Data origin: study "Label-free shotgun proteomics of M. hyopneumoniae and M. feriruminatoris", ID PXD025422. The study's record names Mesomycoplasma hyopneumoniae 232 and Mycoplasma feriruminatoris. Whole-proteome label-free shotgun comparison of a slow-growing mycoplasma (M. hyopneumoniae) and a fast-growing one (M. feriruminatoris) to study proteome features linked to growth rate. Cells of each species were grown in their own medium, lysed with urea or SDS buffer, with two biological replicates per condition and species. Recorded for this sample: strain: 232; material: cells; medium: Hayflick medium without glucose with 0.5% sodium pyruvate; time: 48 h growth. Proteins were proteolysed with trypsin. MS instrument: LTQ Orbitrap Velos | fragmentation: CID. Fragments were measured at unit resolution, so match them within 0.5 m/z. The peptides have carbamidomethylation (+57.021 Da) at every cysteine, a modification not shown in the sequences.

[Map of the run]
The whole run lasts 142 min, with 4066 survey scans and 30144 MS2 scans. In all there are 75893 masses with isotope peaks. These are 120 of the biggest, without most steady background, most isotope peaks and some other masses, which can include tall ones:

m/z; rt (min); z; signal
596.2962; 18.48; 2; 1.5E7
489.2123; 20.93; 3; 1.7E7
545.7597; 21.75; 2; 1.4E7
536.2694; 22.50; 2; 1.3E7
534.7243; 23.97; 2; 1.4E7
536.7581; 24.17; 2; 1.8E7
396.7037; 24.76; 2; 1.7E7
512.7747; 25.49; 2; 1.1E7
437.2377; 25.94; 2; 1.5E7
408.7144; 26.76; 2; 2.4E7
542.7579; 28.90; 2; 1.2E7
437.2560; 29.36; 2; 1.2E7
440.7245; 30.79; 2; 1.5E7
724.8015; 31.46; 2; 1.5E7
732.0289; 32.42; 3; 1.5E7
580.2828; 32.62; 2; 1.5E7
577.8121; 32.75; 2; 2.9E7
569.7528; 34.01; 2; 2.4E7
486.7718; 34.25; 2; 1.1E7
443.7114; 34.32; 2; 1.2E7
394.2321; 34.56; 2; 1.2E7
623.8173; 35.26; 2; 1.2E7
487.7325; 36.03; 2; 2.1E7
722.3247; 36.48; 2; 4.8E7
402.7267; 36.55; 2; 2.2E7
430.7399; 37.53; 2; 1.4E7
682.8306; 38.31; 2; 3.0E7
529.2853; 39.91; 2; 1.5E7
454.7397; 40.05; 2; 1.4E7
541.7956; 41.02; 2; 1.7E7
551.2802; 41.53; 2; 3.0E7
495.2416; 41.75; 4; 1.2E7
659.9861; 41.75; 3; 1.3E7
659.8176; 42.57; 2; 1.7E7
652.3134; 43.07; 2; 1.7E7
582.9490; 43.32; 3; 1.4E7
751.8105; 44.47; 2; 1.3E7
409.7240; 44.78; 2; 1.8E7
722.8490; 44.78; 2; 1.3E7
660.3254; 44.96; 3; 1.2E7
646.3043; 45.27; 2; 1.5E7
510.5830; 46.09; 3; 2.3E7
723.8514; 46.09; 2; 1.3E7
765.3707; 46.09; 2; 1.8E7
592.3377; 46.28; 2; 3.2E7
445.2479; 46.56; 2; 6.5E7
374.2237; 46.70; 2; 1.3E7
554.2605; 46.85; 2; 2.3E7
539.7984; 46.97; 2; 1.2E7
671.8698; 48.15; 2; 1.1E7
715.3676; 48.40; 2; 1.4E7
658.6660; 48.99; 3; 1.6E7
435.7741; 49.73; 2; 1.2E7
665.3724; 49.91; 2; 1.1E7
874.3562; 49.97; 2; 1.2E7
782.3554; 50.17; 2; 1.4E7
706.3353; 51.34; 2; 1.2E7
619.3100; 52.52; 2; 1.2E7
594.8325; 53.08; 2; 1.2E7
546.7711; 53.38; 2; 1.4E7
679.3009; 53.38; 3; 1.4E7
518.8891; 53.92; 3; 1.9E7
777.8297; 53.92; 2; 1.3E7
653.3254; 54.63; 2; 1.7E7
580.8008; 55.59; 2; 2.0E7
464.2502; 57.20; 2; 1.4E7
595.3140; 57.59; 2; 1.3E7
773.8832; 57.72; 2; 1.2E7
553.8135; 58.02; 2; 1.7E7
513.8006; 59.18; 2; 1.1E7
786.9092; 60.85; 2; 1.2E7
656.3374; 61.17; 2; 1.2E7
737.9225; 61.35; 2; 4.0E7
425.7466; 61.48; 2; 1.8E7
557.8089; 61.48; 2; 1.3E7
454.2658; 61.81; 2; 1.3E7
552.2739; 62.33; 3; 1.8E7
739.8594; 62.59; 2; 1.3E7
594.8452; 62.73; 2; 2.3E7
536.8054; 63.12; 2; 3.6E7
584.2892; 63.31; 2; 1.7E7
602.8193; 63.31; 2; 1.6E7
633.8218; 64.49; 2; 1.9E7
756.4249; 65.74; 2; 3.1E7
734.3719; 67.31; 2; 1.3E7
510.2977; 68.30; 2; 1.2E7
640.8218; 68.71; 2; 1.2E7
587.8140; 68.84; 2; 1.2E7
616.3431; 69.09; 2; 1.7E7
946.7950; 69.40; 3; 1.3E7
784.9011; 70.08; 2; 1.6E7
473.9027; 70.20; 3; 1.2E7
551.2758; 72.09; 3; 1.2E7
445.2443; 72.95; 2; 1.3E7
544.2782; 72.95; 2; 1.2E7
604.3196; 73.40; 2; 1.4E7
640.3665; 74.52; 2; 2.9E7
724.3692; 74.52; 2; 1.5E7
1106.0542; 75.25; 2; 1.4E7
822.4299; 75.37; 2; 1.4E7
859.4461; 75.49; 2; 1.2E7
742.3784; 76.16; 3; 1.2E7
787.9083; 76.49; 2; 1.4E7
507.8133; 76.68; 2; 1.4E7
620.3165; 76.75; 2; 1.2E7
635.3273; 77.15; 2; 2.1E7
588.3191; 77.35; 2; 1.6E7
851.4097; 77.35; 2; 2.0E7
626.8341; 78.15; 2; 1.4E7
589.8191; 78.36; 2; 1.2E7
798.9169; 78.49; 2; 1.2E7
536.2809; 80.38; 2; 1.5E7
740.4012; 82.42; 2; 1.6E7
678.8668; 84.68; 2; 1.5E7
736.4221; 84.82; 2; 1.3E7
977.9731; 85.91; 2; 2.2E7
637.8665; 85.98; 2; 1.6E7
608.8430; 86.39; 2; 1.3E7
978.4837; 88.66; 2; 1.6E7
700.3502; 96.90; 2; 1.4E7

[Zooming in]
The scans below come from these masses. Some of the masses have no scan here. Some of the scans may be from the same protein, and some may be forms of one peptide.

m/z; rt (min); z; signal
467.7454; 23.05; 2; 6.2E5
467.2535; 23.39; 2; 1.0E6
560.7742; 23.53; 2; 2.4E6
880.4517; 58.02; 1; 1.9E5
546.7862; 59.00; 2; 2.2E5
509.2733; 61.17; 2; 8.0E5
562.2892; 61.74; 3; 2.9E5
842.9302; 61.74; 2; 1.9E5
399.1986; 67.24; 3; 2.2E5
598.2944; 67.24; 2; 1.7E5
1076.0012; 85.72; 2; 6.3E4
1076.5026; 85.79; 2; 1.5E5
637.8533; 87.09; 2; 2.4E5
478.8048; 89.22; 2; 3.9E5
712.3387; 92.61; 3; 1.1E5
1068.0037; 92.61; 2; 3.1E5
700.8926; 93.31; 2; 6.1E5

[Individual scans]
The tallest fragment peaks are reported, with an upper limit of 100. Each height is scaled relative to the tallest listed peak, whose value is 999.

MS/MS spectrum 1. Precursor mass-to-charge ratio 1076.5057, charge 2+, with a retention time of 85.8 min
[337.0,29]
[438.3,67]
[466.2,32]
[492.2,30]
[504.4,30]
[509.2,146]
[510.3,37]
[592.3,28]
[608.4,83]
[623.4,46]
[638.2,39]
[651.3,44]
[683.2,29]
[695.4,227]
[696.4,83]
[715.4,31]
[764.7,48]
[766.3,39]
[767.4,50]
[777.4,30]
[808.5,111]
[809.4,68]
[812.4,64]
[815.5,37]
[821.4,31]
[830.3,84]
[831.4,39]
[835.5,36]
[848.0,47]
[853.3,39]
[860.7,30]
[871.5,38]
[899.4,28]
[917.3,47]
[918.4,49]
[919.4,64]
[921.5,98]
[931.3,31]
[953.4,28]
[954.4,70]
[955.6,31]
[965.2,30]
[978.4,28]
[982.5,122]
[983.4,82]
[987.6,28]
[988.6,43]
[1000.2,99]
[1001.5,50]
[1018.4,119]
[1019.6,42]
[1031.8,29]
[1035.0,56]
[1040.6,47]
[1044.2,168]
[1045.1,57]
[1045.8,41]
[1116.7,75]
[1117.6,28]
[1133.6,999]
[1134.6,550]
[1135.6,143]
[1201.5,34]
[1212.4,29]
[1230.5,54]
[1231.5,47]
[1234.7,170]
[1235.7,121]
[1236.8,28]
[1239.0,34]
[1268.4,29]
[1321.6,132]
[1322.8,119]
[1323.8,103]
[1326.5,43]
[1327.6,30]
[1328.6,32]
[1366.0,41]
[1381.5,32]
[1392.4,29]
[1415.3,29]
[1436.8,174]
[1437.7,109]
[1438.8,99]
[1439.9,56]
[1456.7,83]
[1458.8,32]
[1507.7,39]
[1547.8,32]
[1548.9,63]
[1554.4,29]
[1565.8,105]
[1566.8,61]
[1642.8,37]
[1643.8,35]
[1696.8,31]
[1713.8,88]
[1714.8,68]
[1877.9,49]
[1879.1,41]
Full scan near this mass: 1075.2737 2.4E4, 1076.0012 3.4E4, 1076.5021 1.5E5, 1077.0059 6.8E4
Marked peaks: 438.3 is y3 +YQK, 509.2 is y4 +A, 608.4 is y5 +V, 695.4 is y6 +S, 808.5 is y7 +L, 921.5 is y8 +L, 1133.6 is y10 +PD, 1234.7 is y11 +T, 1321.6 is y12 +S, 1436.8 is y13 +D, 1565.8 is y14 +E, 715.4 is b6, 830.3 is b7 +D, 917.3 is b8 +S, 1018.4 is b9 +T, 1230.5 is b11 +PD, 1456.7 is b13 +LL, 1642.8 is b15 +SV, 1713.8 is b16 +A, 492.2 is y4-NH3, 1116.7 is y10-NH3, 1547.8 is y14-H2O, 1548.9 is y14-NH3, 812.4 is b7-H2O, 899.4 is b8-H2O, 1212.4 is b11-H2O, 510.3 is y4 isotope, 696.4 is y6 isotope, 809.4 is y7 isotope, 831.4 is b7 isotope, 1117.6 is y10-NH3 isotope, 1134.6 is y10 isotope, 1231.5 is b11 isotope, 1235.7 is y11 isotope, 1322.8 is y12 isotope, 1437.7 is y13 isotope, 1566.8 is y14 isotope, 1643.8 is b15 isotope, 1714.8 is b16 isotope
Assignment: FGYAM(ox)EDSTPDLLSVAYQK picked at isotope +1 (high, 99%)
Protein: Uncharacterized protein (mhp173, Q601M9, Mesomycoplasma hyopneumoniae)

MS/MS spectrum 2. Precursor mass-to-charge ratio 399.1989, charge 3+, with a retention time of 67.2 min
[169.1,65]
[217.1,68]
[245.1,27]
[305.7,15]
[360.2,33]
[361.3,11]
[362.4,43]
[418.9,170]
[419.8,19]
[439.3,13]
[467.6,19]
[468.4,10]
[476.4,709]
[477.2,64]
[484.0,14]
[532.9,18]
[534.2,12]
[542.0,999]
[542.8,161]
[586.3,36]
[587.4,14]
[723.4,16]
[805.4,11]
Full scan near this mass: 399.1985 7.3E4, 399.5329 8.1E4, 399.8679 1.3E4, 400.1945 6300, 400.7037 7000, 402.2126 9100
Marked peaks: 439.3 is y3 +YEK, 586.3 is y4 +F, 723.4 is y5 +H, 362.4 is y5++, 418.9 is y6++ +L, 476.4 is y7++ +D, 542.0 is y8++ +M, 245.1 is b2 +IM, 360.2 is b3 +D, 217.1 is a2, 361.3 is b3 isotope, 587.4 is y4 isotope
Assignment: IMDLHFYEK (high, 99%)
Protein: Uncharacterized protein (mhp173, Q601M9, Mesomycoplasma hyopneumoniae)

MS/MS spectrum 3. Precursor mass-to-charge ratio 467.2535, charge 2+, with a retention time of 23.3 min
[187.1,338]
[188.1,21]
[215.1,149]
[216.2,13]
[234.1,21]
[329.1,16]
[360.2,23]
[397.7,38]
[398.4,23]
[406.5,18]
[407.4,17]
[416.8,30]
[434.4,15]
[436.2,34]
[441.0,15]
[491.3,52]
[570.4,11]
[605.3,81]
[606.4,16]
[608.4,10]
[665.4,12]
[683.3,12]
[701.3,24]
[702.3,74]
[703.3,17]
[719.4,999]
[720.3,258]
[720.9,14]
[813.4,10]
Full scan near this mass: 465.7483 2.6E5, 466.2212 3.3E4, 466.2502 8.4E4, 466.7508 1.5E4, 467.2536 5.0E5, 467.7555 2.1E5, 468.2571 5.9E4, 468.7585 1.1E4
Marked peaks: 234.1 is y2 +SK, 491.3 is y5 +GSL, 605.3 is y6 +N, 719.4 is y7 +N, 360.2 is y7++, 416.8 is y8++ +I, 215.1 is b2 +TI, 701.3 is y7-H2O, 702.3 is y7-NH3, 187.1 is a2, 606.4 is y6 isotope, 703.3 is y7-NH3 isotope, 720.3 is y7 isotope
Assignment: TINNGSLSK (high, 99%)
Protein: Uncharacterized protein (mhp173, Q601M9, Mesomycoplasma hyopneumoniae)

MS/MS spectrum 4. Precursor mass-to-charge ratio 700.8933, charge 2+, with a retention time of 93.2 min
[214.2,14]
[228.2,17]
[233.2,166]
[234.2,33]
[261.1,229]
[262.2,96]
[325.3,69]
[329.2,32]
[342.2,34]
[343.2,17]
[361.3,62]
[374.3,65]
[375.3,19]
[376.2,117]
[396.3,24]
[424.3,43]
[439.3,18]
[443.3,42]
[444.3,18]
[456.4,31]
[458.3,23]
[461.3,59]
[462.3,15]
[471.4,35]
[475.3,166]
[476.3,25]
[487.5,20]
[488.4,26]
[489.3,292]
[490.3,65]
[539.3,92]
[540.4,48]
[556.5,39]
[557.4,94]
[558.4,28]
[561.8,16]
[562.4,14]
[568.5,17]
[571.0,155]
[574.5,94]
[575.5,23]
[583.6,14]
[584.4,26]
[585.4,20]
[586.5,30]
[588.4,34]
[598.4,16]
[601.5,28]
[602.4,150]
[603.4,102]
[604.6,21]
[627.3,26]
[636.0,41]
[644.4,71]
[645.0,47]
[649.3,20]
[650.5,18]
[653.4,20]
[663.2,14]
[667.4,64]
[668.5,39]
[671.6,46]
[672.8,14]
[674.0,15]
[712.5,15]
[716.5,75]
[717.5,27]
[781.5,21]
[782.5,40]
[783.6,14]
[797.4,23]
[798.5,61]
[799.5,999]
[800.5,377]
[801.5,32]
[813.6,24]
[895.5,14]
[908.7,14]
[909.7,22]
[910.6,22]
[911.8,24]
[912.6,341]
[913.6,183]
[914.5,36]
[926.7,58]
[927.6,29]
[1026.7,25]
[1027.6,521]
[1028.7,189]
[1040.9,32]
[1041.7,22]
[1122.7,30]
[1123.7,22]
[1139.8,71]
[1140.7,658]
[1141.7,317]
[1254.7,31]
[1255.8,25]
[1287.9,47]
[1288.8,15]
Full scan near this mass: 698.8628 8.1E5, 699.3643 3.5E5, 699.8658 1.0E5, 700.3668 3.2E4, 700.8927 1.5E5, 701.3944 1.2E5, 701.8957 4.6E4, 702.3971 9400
Marked peaks: 361.3 is y3 +VDK, 475.3 is y4 +N, 588.4 is y5 +L, 799.5 is y7 +NP, 912.6 is y8 +I, 1027.6 is y9 +D, 1140.7 is y10 +L, 571.0 is y10++, 1287.9 is y11 +F, 644.4 is y11++, 261.1 is b2 +IF, 374.3 is b3 +L, 489.3 is b4 +D, 602.4 is b5 +I, 716.5 is b6 +N, 813.6 is b7 +P, 926.7 is b8 +L, 1139.8 is b10 +NV, 1254.7 is b11 +D, 458.3 is y4-NH3, 667.4 is y6-H2O, 781.5 is y7-H2O, 782.5 is y7-NH3, 471.4 is b4-H2O, 584.4 is b5-H2O, 233.2 is a2, 461.3 is a4, 574.5 is a5, 375.3 is b3 isotope, 476.3 is y4 isotope, 490.3 is b4 isotope, 717.5 is b6 isotope, 783.6 is y7-NH3 isotope, 800.5 is y7 isotope, 913.6 is y8 isotope, 927.6 is b8 isotope, 1028.7 is y9 isotope, 1141.7 is y10 isotope, 1255.8 is b11 isotope, 1288.8 is y11 isotope
Assignment: IFLDINPLNVDK (high, 99%)
Protein: Uncharacterized protein (mhp173, Q601M9, Mesomycoplasma hyopneumoniae)

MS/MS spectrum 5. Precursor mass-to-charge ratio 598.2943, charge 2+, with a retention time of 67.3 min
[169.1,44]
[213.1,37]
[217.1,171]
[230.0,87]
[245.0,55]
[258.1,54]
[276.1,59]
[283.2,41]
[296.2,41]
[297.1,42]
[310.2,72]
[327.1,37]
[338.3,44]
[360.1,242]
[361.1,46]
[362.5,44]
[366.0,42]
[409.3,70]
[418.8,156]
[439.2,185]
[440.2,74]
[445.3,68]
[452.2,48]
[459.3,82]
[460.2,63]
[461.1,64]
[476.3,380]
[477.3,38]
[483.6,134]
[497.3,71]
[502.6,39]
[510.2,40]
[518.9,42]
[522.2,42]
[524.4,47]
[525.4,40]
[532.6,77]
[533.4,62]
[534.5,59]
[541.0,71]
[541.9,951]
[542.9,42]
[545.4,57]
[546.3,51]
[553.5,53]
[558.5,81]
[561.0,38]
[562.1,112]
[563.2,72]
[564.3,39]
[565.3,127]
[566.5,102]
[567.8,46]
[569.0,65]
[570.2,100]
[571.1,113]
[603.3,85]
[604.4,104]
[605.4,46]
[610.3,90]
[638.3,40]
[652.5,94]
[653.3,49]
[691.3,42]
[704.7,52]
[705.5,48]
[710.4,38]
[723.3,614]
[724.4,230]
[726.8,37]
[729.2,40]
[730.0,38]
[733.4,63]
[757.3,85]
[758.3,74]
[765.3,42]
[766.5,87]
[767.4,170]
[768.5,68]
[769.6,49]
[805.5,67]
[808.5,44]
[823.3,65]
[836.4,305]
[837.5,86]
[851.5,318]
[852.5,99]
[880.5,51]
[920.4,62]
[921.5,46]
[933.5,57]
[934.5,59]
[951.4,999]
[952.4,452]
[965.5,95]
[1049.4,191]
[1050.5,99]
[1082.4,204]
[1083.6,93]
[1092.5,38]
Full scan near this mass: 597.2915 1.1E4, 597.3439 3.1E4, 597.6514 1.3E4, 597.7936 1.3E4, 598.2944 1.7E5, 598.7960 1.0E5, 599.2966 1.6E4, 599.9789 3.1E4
Same neutral mass as scan 2, at another charge and at about the same time. The peaks in common include that scan's b2, b3, y3, y5, y6++, y7++ and y8++.
Marked peaks: 276.1 is y2 +EK, 439.2 is y3 +Y, 723.3 is y5 +HF, 836.4 is y6 +L, 418.8 is y6++, 951.4 is y7 +D, 476.3 is y7++, 1082.4 is y8 +M, 541.9 is y8++, 245.0 is b2 +IM, 360.1 is b3 +D, 610.3 is b5 +LH, 757.3 is b6 +F, 920.4 is b7 +Y, 1049.4 is b8 +E, 258.1 is y2-H2O, 933.5 is y7-H2O, 217.1 is a2, 361.1 is b3 isotope, 440.2 is y3 isotope, 724.4 is y5 isotope, 837.5 is y6 isotope, 921.5 is b7 isotope, 952.4 is y7 isotope, 1050.5 is b8 isotope, 1083.6 is y8 isotope
Assignment: IMDLHFYEK (high, 99%)
Protein: Uncharacterized protein (mhp173, Q601M9, Mesomycoplasma hyopneumoniae)

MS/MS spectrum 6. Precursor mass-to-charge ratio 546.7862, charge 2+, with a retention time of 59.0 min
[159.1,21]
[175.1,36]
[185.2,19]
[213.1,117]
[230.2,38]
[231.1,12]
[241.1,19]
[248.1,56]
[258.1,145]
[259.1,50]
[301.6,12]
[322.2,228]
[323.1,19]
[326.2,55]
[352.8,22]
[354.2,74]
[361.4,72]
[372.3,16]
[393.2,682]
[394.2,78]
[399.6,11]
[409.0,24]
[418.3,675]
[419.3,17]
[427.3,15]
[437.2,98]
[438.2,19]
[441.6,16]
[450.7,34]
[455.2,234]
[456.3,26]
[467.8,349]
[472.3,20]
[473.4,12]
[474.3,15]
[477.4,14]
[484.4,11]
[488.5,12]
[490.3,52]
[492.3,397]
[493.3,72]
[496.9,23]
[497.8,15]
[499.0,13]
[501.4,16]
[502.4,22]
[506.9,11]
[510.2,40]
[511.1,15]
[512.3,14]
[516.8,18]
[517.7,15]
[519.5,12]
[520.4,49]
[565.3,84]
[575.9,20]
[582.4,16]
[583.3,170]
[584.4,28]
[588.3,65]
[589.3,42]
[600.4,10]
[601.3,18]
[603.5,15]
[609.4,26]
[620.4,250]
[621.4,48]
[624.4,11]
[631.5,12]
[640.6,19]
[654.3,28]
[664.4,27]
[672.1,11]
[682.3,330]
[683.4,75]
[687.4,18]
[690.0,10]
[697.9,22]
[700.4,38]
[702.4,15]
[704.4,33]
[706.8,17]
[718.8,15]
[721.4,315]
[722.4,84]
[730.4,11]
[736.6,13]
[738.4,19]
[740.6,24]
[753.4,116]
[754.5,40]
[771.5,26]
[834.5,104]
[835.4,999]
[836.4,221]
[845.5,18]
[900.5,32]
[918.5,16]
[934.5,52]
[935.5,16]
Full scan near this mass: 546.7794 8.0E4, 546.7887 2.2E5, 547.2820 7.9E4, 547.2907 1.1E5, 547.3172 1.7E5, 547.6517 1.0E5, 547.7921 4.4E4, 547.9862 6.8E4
Marked peaks: 175.1 is y1 +R, 322.2 is y2 +F, 393.2 is y3 +A, 492.3 is y4 +V, 620.4 is y5 +Q, 721.4 is y6 +T, 361.4 is y6++, 834.5 is y7 +I, 259.1 is b2 +EE, 700.4 is b6, 771.5 is b7 +A, 704.4 is y6-NH3, 354.2 is b3-H2O, 455.2 is b4-H2O, 583.3 is b5-H2O, 682.3 is b6-H2O, 753.4 is b7-H2O, 900.5 is b8-H2O, 394.2 is y3 isotope, 456.3 is b4-H2O isotope, 493.3 is y4 isotope, 621.4 is y5 isotope, 722.4 is y6 isotope
Assignment: EEITQVAFR (high, 99%)
Protein: Uncharacterized protein (mhp173, Q601M9, Mesomycoplasma hyopneumoniae)

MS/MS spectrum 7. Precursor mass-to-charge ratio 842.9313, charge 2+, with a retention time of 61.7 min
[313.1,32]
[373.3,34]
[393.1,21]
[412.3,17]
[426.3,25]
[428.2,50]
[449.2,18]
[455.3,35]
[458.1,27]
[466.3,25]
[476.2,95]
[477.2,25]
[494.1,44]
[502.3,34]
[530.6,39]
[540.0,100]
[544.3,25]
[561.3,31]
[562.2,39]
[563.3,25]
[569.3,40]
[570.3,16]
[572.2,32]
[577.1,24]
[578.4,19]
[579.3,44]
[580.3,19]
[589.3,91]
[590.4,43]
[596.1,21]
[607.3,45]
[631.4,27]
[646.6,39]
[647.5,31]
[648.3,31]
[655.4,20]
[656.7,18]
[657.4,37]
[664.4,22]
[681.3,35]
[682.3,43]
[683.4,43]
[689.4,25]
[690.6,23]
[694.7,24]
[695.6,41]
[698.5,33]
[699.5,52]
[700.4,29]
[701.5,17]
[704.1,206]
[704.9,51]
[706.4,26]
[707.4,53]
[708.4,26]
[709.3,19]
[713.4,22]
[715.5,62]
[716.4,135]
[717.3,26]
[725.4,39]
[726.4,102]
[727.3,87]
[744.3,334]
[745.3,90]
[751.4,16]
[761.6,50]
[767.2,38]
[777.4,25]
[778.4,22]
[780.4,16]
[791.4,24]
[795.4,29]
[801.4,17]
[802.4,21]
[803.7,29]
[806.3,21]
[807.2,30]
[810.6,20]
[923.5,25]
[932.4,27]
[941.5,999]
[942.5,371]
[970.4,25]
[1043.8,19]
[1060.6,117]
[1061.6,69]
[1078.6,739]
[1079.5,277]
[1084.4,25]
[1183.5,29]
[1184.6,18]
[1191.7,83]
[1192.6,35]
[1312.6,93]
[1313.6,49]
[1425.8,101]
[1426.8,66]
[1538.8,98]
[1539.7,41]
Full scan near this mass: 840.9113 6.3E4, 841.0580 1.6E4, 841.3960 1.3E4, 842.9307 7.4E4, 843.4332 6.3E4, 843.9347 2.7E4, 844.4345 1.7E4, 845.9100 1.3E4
Marked peaks: 373.3 is y3 +ILK, 502.3 is y4 +E, 715.5 is y6 +NV, 941.5 is y8 +PE, 1078.6 is y9 +H, 540.0 is y9++, 1191.7 is y10 +I, 704.1 is y12++ +NT, 393.1 is b3 +YDN, 494.1 is b4 +T, 607.3 is b5 +I, 744.3 is b6 +H, 970.4 is b8 +PE, 1084.4 is b9 +N, 1183.5 is b10 +V, 1312.6 is b11 +E, 1425.8 is b12 +I, 1538.8 is b13 +L, 698.5 is y6-NH3, 923.5 is y8-H2O, 1060.6 is y9-H2O, 476.2 is b4-H2O, 589.3 is b5-H2O, 726.4 is b6-H2O, 466.3 is a4, 579.3 is a5, 716.4 is a6, 745.3 is b6 isotope, 942.5 is y8 isotope, 1079.5 is y9 isotope, 1184.6 is b10 isotope, 1192.6 is y10 isotope, 1313.6 is b11 isotope, 1426.8 is b12 isotope, 1539.7 is b13 isotope
Assignment: YDNTIHPENVEILK (high, 99%)
Protein: Uncharacterized protein (mhp173, Q601M9, Mesomycoplasma hyopneumoniae)

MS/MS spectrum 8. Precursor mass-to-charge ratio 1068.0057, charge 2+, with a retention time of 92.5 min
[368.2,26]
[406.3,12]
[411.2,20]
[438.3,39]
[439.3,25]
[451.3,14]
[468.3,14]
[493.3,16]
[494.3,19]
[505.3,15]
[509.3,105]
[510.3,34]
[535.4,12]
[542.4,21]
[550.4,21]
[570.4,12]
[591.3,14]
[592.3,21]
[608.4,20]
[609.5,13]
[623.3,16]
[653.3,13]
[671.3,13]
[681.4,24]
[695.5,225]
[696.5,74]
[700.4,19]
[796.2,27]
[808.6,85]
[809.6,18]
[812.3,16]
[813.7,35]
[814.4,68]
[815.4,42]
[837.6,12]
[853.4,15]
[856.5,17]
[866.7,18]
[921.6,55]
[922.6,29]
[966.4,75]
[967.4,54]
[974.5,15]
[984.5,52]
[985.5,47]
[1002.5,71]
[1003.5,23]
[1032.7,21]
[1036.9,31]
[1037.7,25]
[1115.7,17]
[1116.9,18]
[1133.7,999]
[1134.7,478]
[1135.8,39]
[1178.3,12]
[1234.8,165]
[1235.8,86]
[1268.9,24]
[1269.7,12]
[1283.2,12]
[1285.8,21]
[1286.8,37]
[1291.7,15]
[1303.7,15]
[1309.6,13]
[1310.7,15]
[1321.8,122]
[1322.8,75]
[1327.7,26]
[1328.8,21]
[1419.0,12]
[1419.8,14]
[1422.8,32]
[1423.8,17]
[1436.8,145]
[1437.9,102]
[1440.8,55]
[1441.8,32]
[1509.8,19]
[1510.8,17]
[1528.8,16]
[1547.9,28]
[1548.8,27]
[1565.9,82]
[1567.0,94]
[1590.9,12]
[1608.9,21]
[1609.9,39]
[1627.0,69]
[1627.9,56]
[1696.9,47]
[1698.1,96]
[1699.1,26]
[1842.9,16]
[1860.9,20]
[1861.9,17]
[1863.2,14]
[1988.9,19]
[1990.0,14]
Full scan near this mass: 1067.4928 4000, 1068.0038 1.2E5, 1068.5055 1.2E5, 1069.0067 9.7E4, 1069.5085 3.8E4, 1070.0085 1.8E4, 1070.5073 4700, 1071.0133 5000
Marked peaks: 438.3 is y3 +YQK, 509.3 is y4 +A, 608.4 is y5 +V, 695.5 is y6 +S, 808.6 is y7 +L, 921.6 is y8 +L, 1133.7 is y10 +PD, 1234.8 is y11 +T, 1321.8 is y12 +S, 1436.8 is y13 +D, 1565.9 is y14 +E, 1696.9 is y15 +M, 368.2 is b3 +FGY, 439.3 is b4 +A, 814.4 is b7 +MED, 1002.5 is b9 +ST, 1327.7 is b12 +PDL, 1440.8 is b13 +L, 1627.0 is b15 +SV, 1698.1 is b16 +A, 1547.9 is y14-H2O, 681.4 is b6-H2O, 984.5 is b9-H2O, 1422.8 is b13-H2O, 1608.9 is b15-H2O, 1609.9 is b15-NH3, 542.4 is a5, 510.3 is y4 isotope, 696.5 is y6 isotope, 809.6 is y7 isotope, 815.4 is b7 isotope, 922.6 is y8 isotope, 1003.5 is b9 isotope, 1134.7 is y10 isotope, 1235.8 is y11 isotope, 1322.8 is y12 isotope, 1328.8 is b12 isotope, 1423.8 is b13-H2O isotope, 1437.9 is y13 isotope, 1441.8 is b13 isotope, 1567.0 is y14 isotope, 1627.9 is b15 isotope, 1699.1 is b16 isotope
Assignment: FGYAMEDSTPDLLSVAYQK (high, 99%)
Protein: Uncharacterized protein (mhp173, Q601M9, Mesomycoplasma hyopneumoniae)

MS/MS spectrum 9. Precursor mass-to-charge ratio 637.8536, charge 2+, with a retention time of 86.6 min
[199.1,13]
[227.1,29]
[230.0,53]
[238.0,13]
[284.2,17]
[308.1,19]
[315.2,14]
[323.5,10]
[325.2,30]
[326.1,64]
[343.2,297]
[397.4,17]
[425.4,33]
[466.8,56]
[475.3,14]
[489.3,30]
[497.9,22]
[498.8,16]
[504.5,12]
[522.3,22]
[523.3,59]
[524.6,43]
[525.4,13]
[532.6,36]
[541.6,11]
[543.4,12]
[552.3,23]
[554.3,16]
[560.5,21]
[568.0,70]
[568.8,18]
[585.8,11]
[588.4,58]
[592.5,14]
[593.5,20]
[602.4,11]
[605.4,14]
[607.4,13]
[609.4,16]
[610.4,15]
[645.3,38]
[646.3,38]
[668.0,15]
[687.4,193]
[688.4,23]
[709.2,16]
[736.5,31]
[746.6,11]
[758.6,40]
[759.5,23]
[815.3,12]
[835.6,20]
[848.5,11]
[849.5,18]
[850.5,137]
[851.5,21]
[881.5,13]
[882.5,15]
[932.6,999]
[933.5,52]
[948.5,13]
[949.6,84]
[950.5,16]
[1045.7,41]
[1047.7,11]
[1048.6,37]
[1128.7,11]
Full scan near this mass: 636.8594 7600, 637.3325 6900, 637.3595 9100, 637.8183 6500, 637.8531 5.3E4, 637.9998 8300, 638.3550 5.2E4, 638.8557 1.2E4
Marked peaks: 552.3 is y4, 736.5 is y6 +IA, 932.6 is y8 +PV, 466.8 is y8++, 1045.7 is y9 +I, 523.3 is y9++, 230.0 is b2 +ND, 343.2 is b3 +I, 325.2 is b3-H2O, 326.1 is b3-NH3, 522.3 is b5-NH3, 933.5 is y8 isotope
Assignment: NDIPVIAELYK (fairly high, 95%)
Protein: Uncharacterized protein (mhp173, Q601M9, Mesomycoplasma hyopneumoniae)

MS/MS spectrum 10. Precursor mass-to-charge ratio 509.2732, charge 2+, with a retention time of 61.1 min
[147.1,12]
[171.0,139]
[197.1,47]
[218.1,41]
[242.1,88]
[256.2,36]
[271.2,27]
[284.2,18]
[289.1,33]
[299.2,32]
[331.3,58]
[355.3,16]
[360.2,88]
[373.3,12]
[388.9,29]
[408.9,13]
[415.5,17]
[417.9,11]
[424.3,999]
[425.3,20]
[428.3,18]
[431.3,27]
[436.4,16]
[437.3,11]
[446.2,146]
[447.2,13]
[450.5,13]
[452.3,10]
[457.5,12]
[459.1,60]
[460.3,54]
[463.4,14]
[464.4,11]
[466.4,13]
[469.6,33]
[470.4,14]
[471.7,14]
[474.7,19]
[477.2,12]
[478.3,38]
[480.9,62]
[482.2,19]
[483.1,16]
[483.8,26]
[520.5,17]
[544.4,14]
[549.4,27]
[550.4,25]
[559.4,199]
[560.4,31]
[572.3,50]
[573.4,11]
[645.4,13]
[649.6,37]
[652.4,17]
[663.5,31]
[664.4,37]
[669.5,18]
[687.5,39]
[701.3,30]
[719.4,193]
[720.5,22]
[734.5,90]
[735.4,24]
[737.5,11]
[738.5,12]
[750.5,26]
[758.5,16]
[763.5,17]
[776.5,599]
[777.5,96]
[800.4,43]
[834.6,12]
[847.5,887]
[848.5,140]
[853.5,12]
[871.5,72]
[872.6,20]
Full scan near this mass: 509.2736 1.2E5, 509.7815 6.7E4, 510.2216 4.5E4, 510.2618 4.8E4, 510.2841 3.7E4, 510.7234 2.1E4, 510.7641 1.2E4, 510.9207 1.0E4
Marked peaks: 218.1 is y2 +AK, 331.3 is y3 +L, 446.2 is y4 +D, 559.4 is y5 +L, 719.4 is y6 +C, 360.2 is y6++, 776.5 is y7 +G, 388.9 is y7++, 847.5 is y8 +A, 424.3 is y8++, 480.9 is y9++ +L, 171.0 is b2 +GL, 242.1 is b3 +A, 299.2 is b4 +G, 459.1 is b5 +C, 572.3 is b6 +L, 687.5 is b7 +D, 800.4 is b8 +L, 871.5 is b9 +A, 271.2 is a4, 447.2 is y4 isotope, 560.4 is y5 isotope, 573.4 is b6 isotope, 720.5 is y6 isotope, 777.5 is y7 isotope, 848.5 is y8 isotope, 872.6 is b9 isotope
Assignment: GLAGCLDLAK (high, 99%)
Protein: Uncharacterized protein (mhp173, Q601M9, Mesomycoplasma hyopneumoniae)

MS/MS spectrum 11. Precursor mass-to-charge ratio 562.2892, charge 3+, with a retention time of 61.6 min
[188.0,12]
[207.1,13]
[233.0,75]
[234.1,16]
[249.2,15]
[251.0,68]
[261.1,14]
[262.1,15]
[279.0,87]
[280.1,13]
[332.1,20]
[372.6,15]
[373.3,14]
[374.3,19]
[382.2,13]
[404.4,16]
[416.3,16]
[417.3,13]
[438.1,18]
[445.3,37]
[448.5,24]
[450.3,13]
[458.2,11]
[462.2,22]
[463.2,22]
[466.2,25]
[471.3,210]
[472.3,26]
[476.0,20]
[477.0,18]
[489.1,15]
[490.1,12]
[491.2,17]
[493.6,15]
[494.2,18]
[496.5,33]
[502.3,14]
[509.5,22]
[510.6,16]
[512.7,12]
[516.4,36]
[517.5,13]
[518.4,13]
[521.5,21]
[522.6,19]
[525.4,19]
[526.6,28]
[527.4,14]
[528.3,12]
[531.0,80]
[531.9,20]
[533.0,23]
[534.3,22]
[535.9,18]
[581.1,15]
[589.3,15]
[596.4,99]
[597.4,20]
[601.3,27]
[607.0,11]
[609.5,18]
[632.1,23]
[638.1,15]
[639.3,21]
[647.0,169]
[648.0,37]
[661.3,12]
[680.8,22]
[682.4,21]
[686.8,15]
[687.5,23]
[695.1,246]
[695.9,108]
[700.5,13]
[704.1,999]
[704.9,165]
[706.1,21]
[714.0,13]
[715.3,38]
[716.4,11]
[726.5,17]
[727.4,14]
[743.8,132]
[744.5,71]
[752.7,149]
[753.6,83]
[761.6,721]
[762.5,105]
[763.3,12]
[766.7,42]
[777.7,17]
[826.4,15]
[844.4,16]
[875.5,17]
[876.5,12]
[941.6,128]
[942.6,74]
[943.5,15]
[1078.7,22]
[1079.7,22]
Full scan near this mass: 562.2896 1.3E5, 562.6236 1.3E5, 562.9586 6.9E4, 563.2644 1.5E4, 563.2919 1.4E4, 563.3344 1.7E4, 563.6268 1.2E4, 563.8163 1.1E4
The same neutral mass as scan 7, at another charge and at about the same time. Shared peaks include scan 7's b6, y6, y8, y9 and y12++.
Marked peaks: 601.3 is y5, 715.3 is y6 +N, 941.6 is y8 +PE, 471.3 is y8++, 1078.7 is y9 +H, 596.4 is y10++ +I, 647.0 is y11++ +T, 704.1 is y12++ +N, 761.6 is y13++ +D, 279.0 is b2 +YD, 744.5 is b6, 531.0 is y9-H2O++, 695.1 is y12-H2O++, 251.0 is a2, 752.7 is y13-H2O++ or y13-NH3++, 716.4 is y6 isotope, 942.6 is y8 isotope
Assignment: YDNTIHPENVEILK (high, 99%)
Protein: Uncharacterized protein (mhp173, Q601M9, Mesomycoplasma hyopneumoniae)

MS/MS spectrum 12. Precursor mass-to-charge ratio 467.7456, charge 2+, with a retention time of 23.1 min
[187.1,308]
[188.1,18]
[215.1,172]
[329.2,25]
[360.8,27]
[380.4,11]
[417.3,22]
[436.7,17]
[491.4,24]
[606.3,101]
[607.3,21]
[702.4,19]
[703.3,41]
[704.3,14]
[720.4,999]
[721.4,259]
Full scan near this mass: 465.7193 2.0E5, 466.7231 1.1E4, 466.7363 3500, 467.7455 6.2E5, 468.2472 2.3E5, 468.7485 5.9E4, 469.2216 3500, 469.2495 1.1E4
Marked peaks: 491.4 is y5, 606.3 is y6 +N(deam), 720.4 is y7 +N, 360.8 is y7++, 215.1 is b2 +TI, 702.4 is y7-H2O, 703.3 is y7-NH3, 187.1 is a2, 607.3 is y6 isotope, 704.3 is y7-NH3 isotope, 721.4 is y7 isotope
Assignment: TINN(deam)GSLSK (high, 98%)
Protein: Uncharacterized protein (mhp173, Q601M9, Mesomycoplasma hyopneumoniae)

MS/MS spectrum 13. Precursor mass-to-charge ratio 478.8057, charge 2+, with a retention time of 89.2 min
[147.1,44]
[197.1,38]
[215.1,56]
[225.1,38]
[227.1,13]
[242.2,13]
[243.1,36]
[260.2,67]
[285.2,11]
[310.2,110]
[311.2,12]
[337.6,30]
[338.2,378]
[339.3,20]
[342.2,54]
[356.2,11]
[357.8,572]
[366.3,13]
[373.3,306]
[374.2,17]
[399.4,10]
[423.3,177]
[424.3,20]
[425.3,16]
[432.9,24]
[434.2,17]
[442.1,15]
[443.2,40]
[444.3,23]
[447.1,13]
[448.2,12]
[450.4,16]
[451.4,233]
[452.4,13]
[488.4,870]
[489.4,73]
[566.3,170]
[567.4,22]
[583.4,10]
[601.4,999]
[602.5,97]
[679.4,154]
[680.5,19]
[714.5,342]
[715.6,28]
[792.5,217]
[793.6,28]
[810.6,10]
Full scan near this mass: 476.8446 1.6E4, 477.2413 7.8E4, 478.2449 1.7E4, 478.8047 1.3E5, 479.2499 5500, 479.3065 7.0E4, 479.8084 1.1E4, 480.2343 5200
Marked peaks: 147.1 is y1 +K, 260.2 is y2 +I, 373.3 is y3 +L, 488.4 is y4 +D, 601.4 is y5 +L, 714.5 is y6 +I, 357.8 is y6++, 225.1 is b2-H2O, 338.2 is b3-H2O, 451.4 is b4-H2O, 566.3 is b5-H2O, 679.4 is b6-H2O, 792.5 is b7-H2O, 215.1 is a2, 374.2 is y3 isotope, 452.4 is b4-H2O isotope, 489.4 is y4 isotope, 567.4 is b5-H2O isotope, 602.5 is y5 isotope, 680.5 is b6-H2O isotope, 715.6 is y6 isotope, 793.6 is b7-H2O isotope
Assignment: EIILDLIK (high, 99%)
Protein: Uncharacterized protein (mhp173, Q601M9, Mesomycoplasma hyopneumoniae)

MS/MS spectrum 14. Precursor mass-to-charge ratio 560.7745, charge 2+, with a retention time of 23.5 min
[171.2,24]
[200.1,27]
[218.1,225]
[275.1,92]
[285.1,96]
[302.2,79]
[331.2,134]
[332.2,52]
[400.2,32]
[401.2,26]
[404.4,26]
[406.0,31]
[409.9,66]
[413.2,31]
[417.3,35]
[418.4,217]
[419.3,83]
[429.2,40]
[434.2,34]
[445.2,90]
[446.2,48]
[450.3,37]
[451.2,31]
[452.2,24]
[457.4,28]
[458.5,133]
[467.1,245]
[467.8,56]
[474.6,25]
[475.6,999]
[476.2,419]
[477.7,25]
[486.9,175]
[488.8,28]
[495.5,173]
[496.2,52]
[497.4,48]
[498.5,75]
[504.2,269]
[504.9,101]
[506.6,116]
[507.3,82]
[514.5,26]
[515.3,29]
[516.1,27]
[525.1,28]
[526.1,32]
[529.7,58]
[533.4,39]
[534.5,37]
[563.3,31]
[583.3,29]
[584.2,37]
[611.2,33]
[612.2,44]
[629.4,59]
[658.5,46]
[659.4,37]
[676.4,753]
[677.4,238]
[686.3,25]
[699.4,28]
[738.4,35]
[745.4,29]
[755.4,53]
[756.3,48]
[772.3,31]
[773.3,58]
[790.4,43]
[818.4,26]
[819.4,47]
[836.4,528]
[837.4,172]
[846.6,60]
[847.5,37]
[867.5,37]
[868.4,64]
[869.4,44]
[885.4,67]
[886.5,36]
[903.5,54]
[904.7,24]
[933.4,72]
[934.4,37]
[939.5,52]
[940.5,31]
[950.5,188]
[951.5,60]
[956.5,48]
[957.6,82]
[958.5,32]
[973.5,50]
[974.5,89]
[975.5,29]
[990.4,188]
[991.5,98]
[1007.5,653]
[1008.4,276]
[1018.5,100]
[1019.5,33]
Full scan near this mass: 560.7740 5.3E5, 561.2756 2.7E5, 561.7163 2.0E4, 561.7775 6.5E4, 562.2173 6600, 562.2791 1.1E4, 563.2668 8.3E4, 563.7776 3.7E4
Marked peaks: 218.1 is y2 +AK, 331.2 is y3 +I, 676.4 is y7, 836.4 is y8 +C, 950.5 is y9 +N, 475.6 is y9++, 1007.5 is y10 +G, 504.2 is y10++, 171.2 is b2 +IG, 285.1 is b3 +N, 445.2 is b4 +C, 903.5 is b9, 974.5 is b10 +A, 200.1 is y2-H2O, 400.2 is y4-H2O, 457.4 is y5-H2O, 658.5 is y7-H2O, 818.4 is y8-H2O, 933.4 is y9-NH3, 990.4 is y10-NH3, 686.3 is b7-NH3, 772.3 is b8-H2O, 773.3 is b8-NH3, 885.4 is b9-H2O, 956.5 is b10-H2O, 417.3 is a4, 677.4 is y7 isotope, 837.4 is y8 isotope, 886.5 is b9-H2O isotope, 904.7 is b9 isotope, 934.4 is y9-NH3 isotope, 951.5 is y9 isotope, 975.5 is b10 isotope, 991.5 is y10-NH3 isotope, 1008.4 is y10 isotope
Assignment: IGNCNSGSIAK (high, 99%)
Protein: Uncharacterized protein (mhp173, Q601M9, Mesomycoplasma hyopneumoniae)

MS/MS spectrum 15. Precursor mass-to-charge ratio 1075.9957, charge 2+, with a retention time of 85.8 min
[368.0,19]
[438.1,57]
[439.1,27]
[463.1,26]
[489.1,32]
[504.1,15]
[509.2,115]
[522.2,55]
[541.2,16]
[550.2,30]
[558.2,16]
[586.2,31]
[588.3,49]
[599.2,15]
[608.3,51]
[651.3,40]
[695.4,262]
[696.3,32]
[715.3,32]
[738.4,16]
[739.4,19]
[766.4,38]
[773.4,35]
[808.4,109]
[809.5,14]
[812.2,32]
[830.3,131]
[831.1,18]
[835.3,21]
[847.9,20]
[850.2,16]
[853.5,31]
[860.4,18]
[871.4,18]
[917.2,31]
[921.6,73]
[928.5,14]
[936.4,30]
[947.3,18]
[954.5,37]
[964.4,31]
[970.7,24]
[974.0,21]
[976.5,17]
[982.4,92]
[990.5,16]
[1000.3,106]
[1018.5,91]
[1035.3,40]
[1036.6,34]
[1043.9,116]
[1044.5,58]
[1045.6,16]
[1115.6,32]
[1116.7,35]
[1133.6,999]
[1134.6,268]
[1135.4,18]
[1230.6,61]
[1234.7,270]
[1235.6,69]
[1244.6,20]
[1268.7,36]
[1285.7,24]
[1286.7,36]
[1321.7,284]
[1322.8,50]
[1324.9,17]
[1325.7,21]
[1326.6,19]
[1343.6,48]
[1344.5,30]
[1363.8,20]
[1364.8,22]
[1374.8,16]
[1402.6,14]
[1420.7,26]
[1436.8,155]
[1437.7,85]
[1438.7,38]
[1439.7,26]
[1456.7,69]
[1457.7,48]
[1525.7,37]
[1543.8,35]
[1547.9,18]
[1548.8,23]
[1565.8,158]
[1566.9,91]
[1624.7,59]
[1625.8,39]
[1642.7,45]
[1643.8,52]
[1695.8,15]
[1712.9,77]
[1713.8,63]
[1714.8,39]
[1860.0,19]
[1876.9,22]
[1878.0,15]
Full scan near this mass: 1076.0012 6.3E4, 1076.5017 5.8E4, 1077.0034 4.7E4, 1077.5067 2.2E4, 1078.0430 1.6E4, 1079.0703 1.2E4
Against scan 8, this peptide measures about 15.98 Da heavier. Shared peaks include that scan's y6, y7, y8, y10, y11, y12, y13 and y14. Shifted by that mass: that scan's b7 to 830.3, b9 to 1018.5, b12 to 1343.6, b13 to 1456.7, b15 to 1642.7.
Marked peaks: 509.2 is y4, 608.3 is y5 +V, 695.4 is y6 +S, 808.4 is y7 +L, 921.6 is y8 +L, 1036.6 is y9 +D, 1133.6 is y10 +P, 1234.7 is y11 +T, 1321.7 is y12 +S, 1436.8 is y13 +D, 1565.8 is y14 +E, 1712.9 is y15 +M(ox), 974.0 is y17++ +YA, 586.2 is b5, 715.3 is b6 +E, 830.3 is b7 +D, 1018.5 is b9 +ST, 1230.6 is b11 +PD, 1343.6 is b12 +L, 1456.7 is b13 +L, 1543.8 is b14 +S, 1642.7 is b15 +V, 1713.8 is b16 +A, 1876.9 is b17 +Y, 1116.7 is y10-NH3, 1548.8 is y14-NH3, 812.2 is b7-H2O, 1000.3 is b9-H2O, 1325.7 is b12-H2O, 1525.7 is b14-H2O, 1624.7 is b15-H2O, 696.3 is y6 isotope, 809.5 is y7 isotope, 1134.6 is y10 isotope, 1235.6 is y11 isotope, 1322.8 is y12 isotope, 1326.6 is b12-H2O isotope, 1344.5 is b12 isotope, 1437.7 is y13 isotope, 1457.7 is b13 isotope, 1566.9 is y14 isotope, 1625.8 is b15-H2O isotope, 1643.8 is b15 isotope, 1714.8 is b16 isotope, 1878.0 is b17 isotope
Assignment: FGYAM(ox)EDSTPDLLSVAYQK (fairly high, 90%)
Protein: Uncharacterized protein (mhp173, Q601M9, Mesomycoplasma hyopneumoniae)

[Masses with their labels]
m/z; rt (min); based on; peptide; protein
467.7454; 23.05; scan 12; TINN(deam)GSLSK; mhp173
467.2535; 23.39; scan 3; TINNGSLSK; mhp173
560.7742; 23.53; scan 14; IGNCNSGSIAK; mhp173
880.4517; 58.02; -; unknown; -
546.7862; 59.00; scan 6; EEITQVAFR; mhp173
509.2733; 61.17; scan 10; GLAGCLDLAK; mhp173
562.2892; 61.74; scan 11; YDNTIHPENVEILK; mhp173
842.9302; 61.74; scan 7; YDNTIHPENVEILK; mhp173
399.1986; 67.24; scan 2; IMDLHFYEK; mhp173
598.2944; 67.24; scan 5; IMDLHFYEK; mhp173
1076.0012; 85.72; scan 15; FGYAM(ox)EDSTPDLLSVAYQK; mhp173
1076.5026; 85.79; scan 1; FGYAM(ox)EDSTPDLLSVAYQK picked at isotope +1; mhp173
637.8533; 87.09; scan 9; NDIPVIAELYK; mhp173
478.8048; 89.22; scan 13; EIILDLIK; mhp173
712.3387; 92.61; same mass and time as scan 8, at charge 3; FGYAMEDSTPDLLSVAYQK; mhp173
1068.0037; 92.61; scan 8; FGYAMEDSTPDLLSVAYQK; mhp173
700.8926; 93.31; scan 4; IFLDINPLNVDK; mhp173

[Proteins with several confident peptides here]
- Scans 1, 2, 3, 4, 5, 6, 7, 8, 9, 10, 11, 12, 13, 14 and 15: 10 peptides of Uncharacterized protein (mhp173, Q601M9, Mesomycoplasma hyopneumoniae). These scans cover residues 16-29, 45-54, 78-94, 128-136, 149-168, 186-197 and 233-262 of its 276 residues.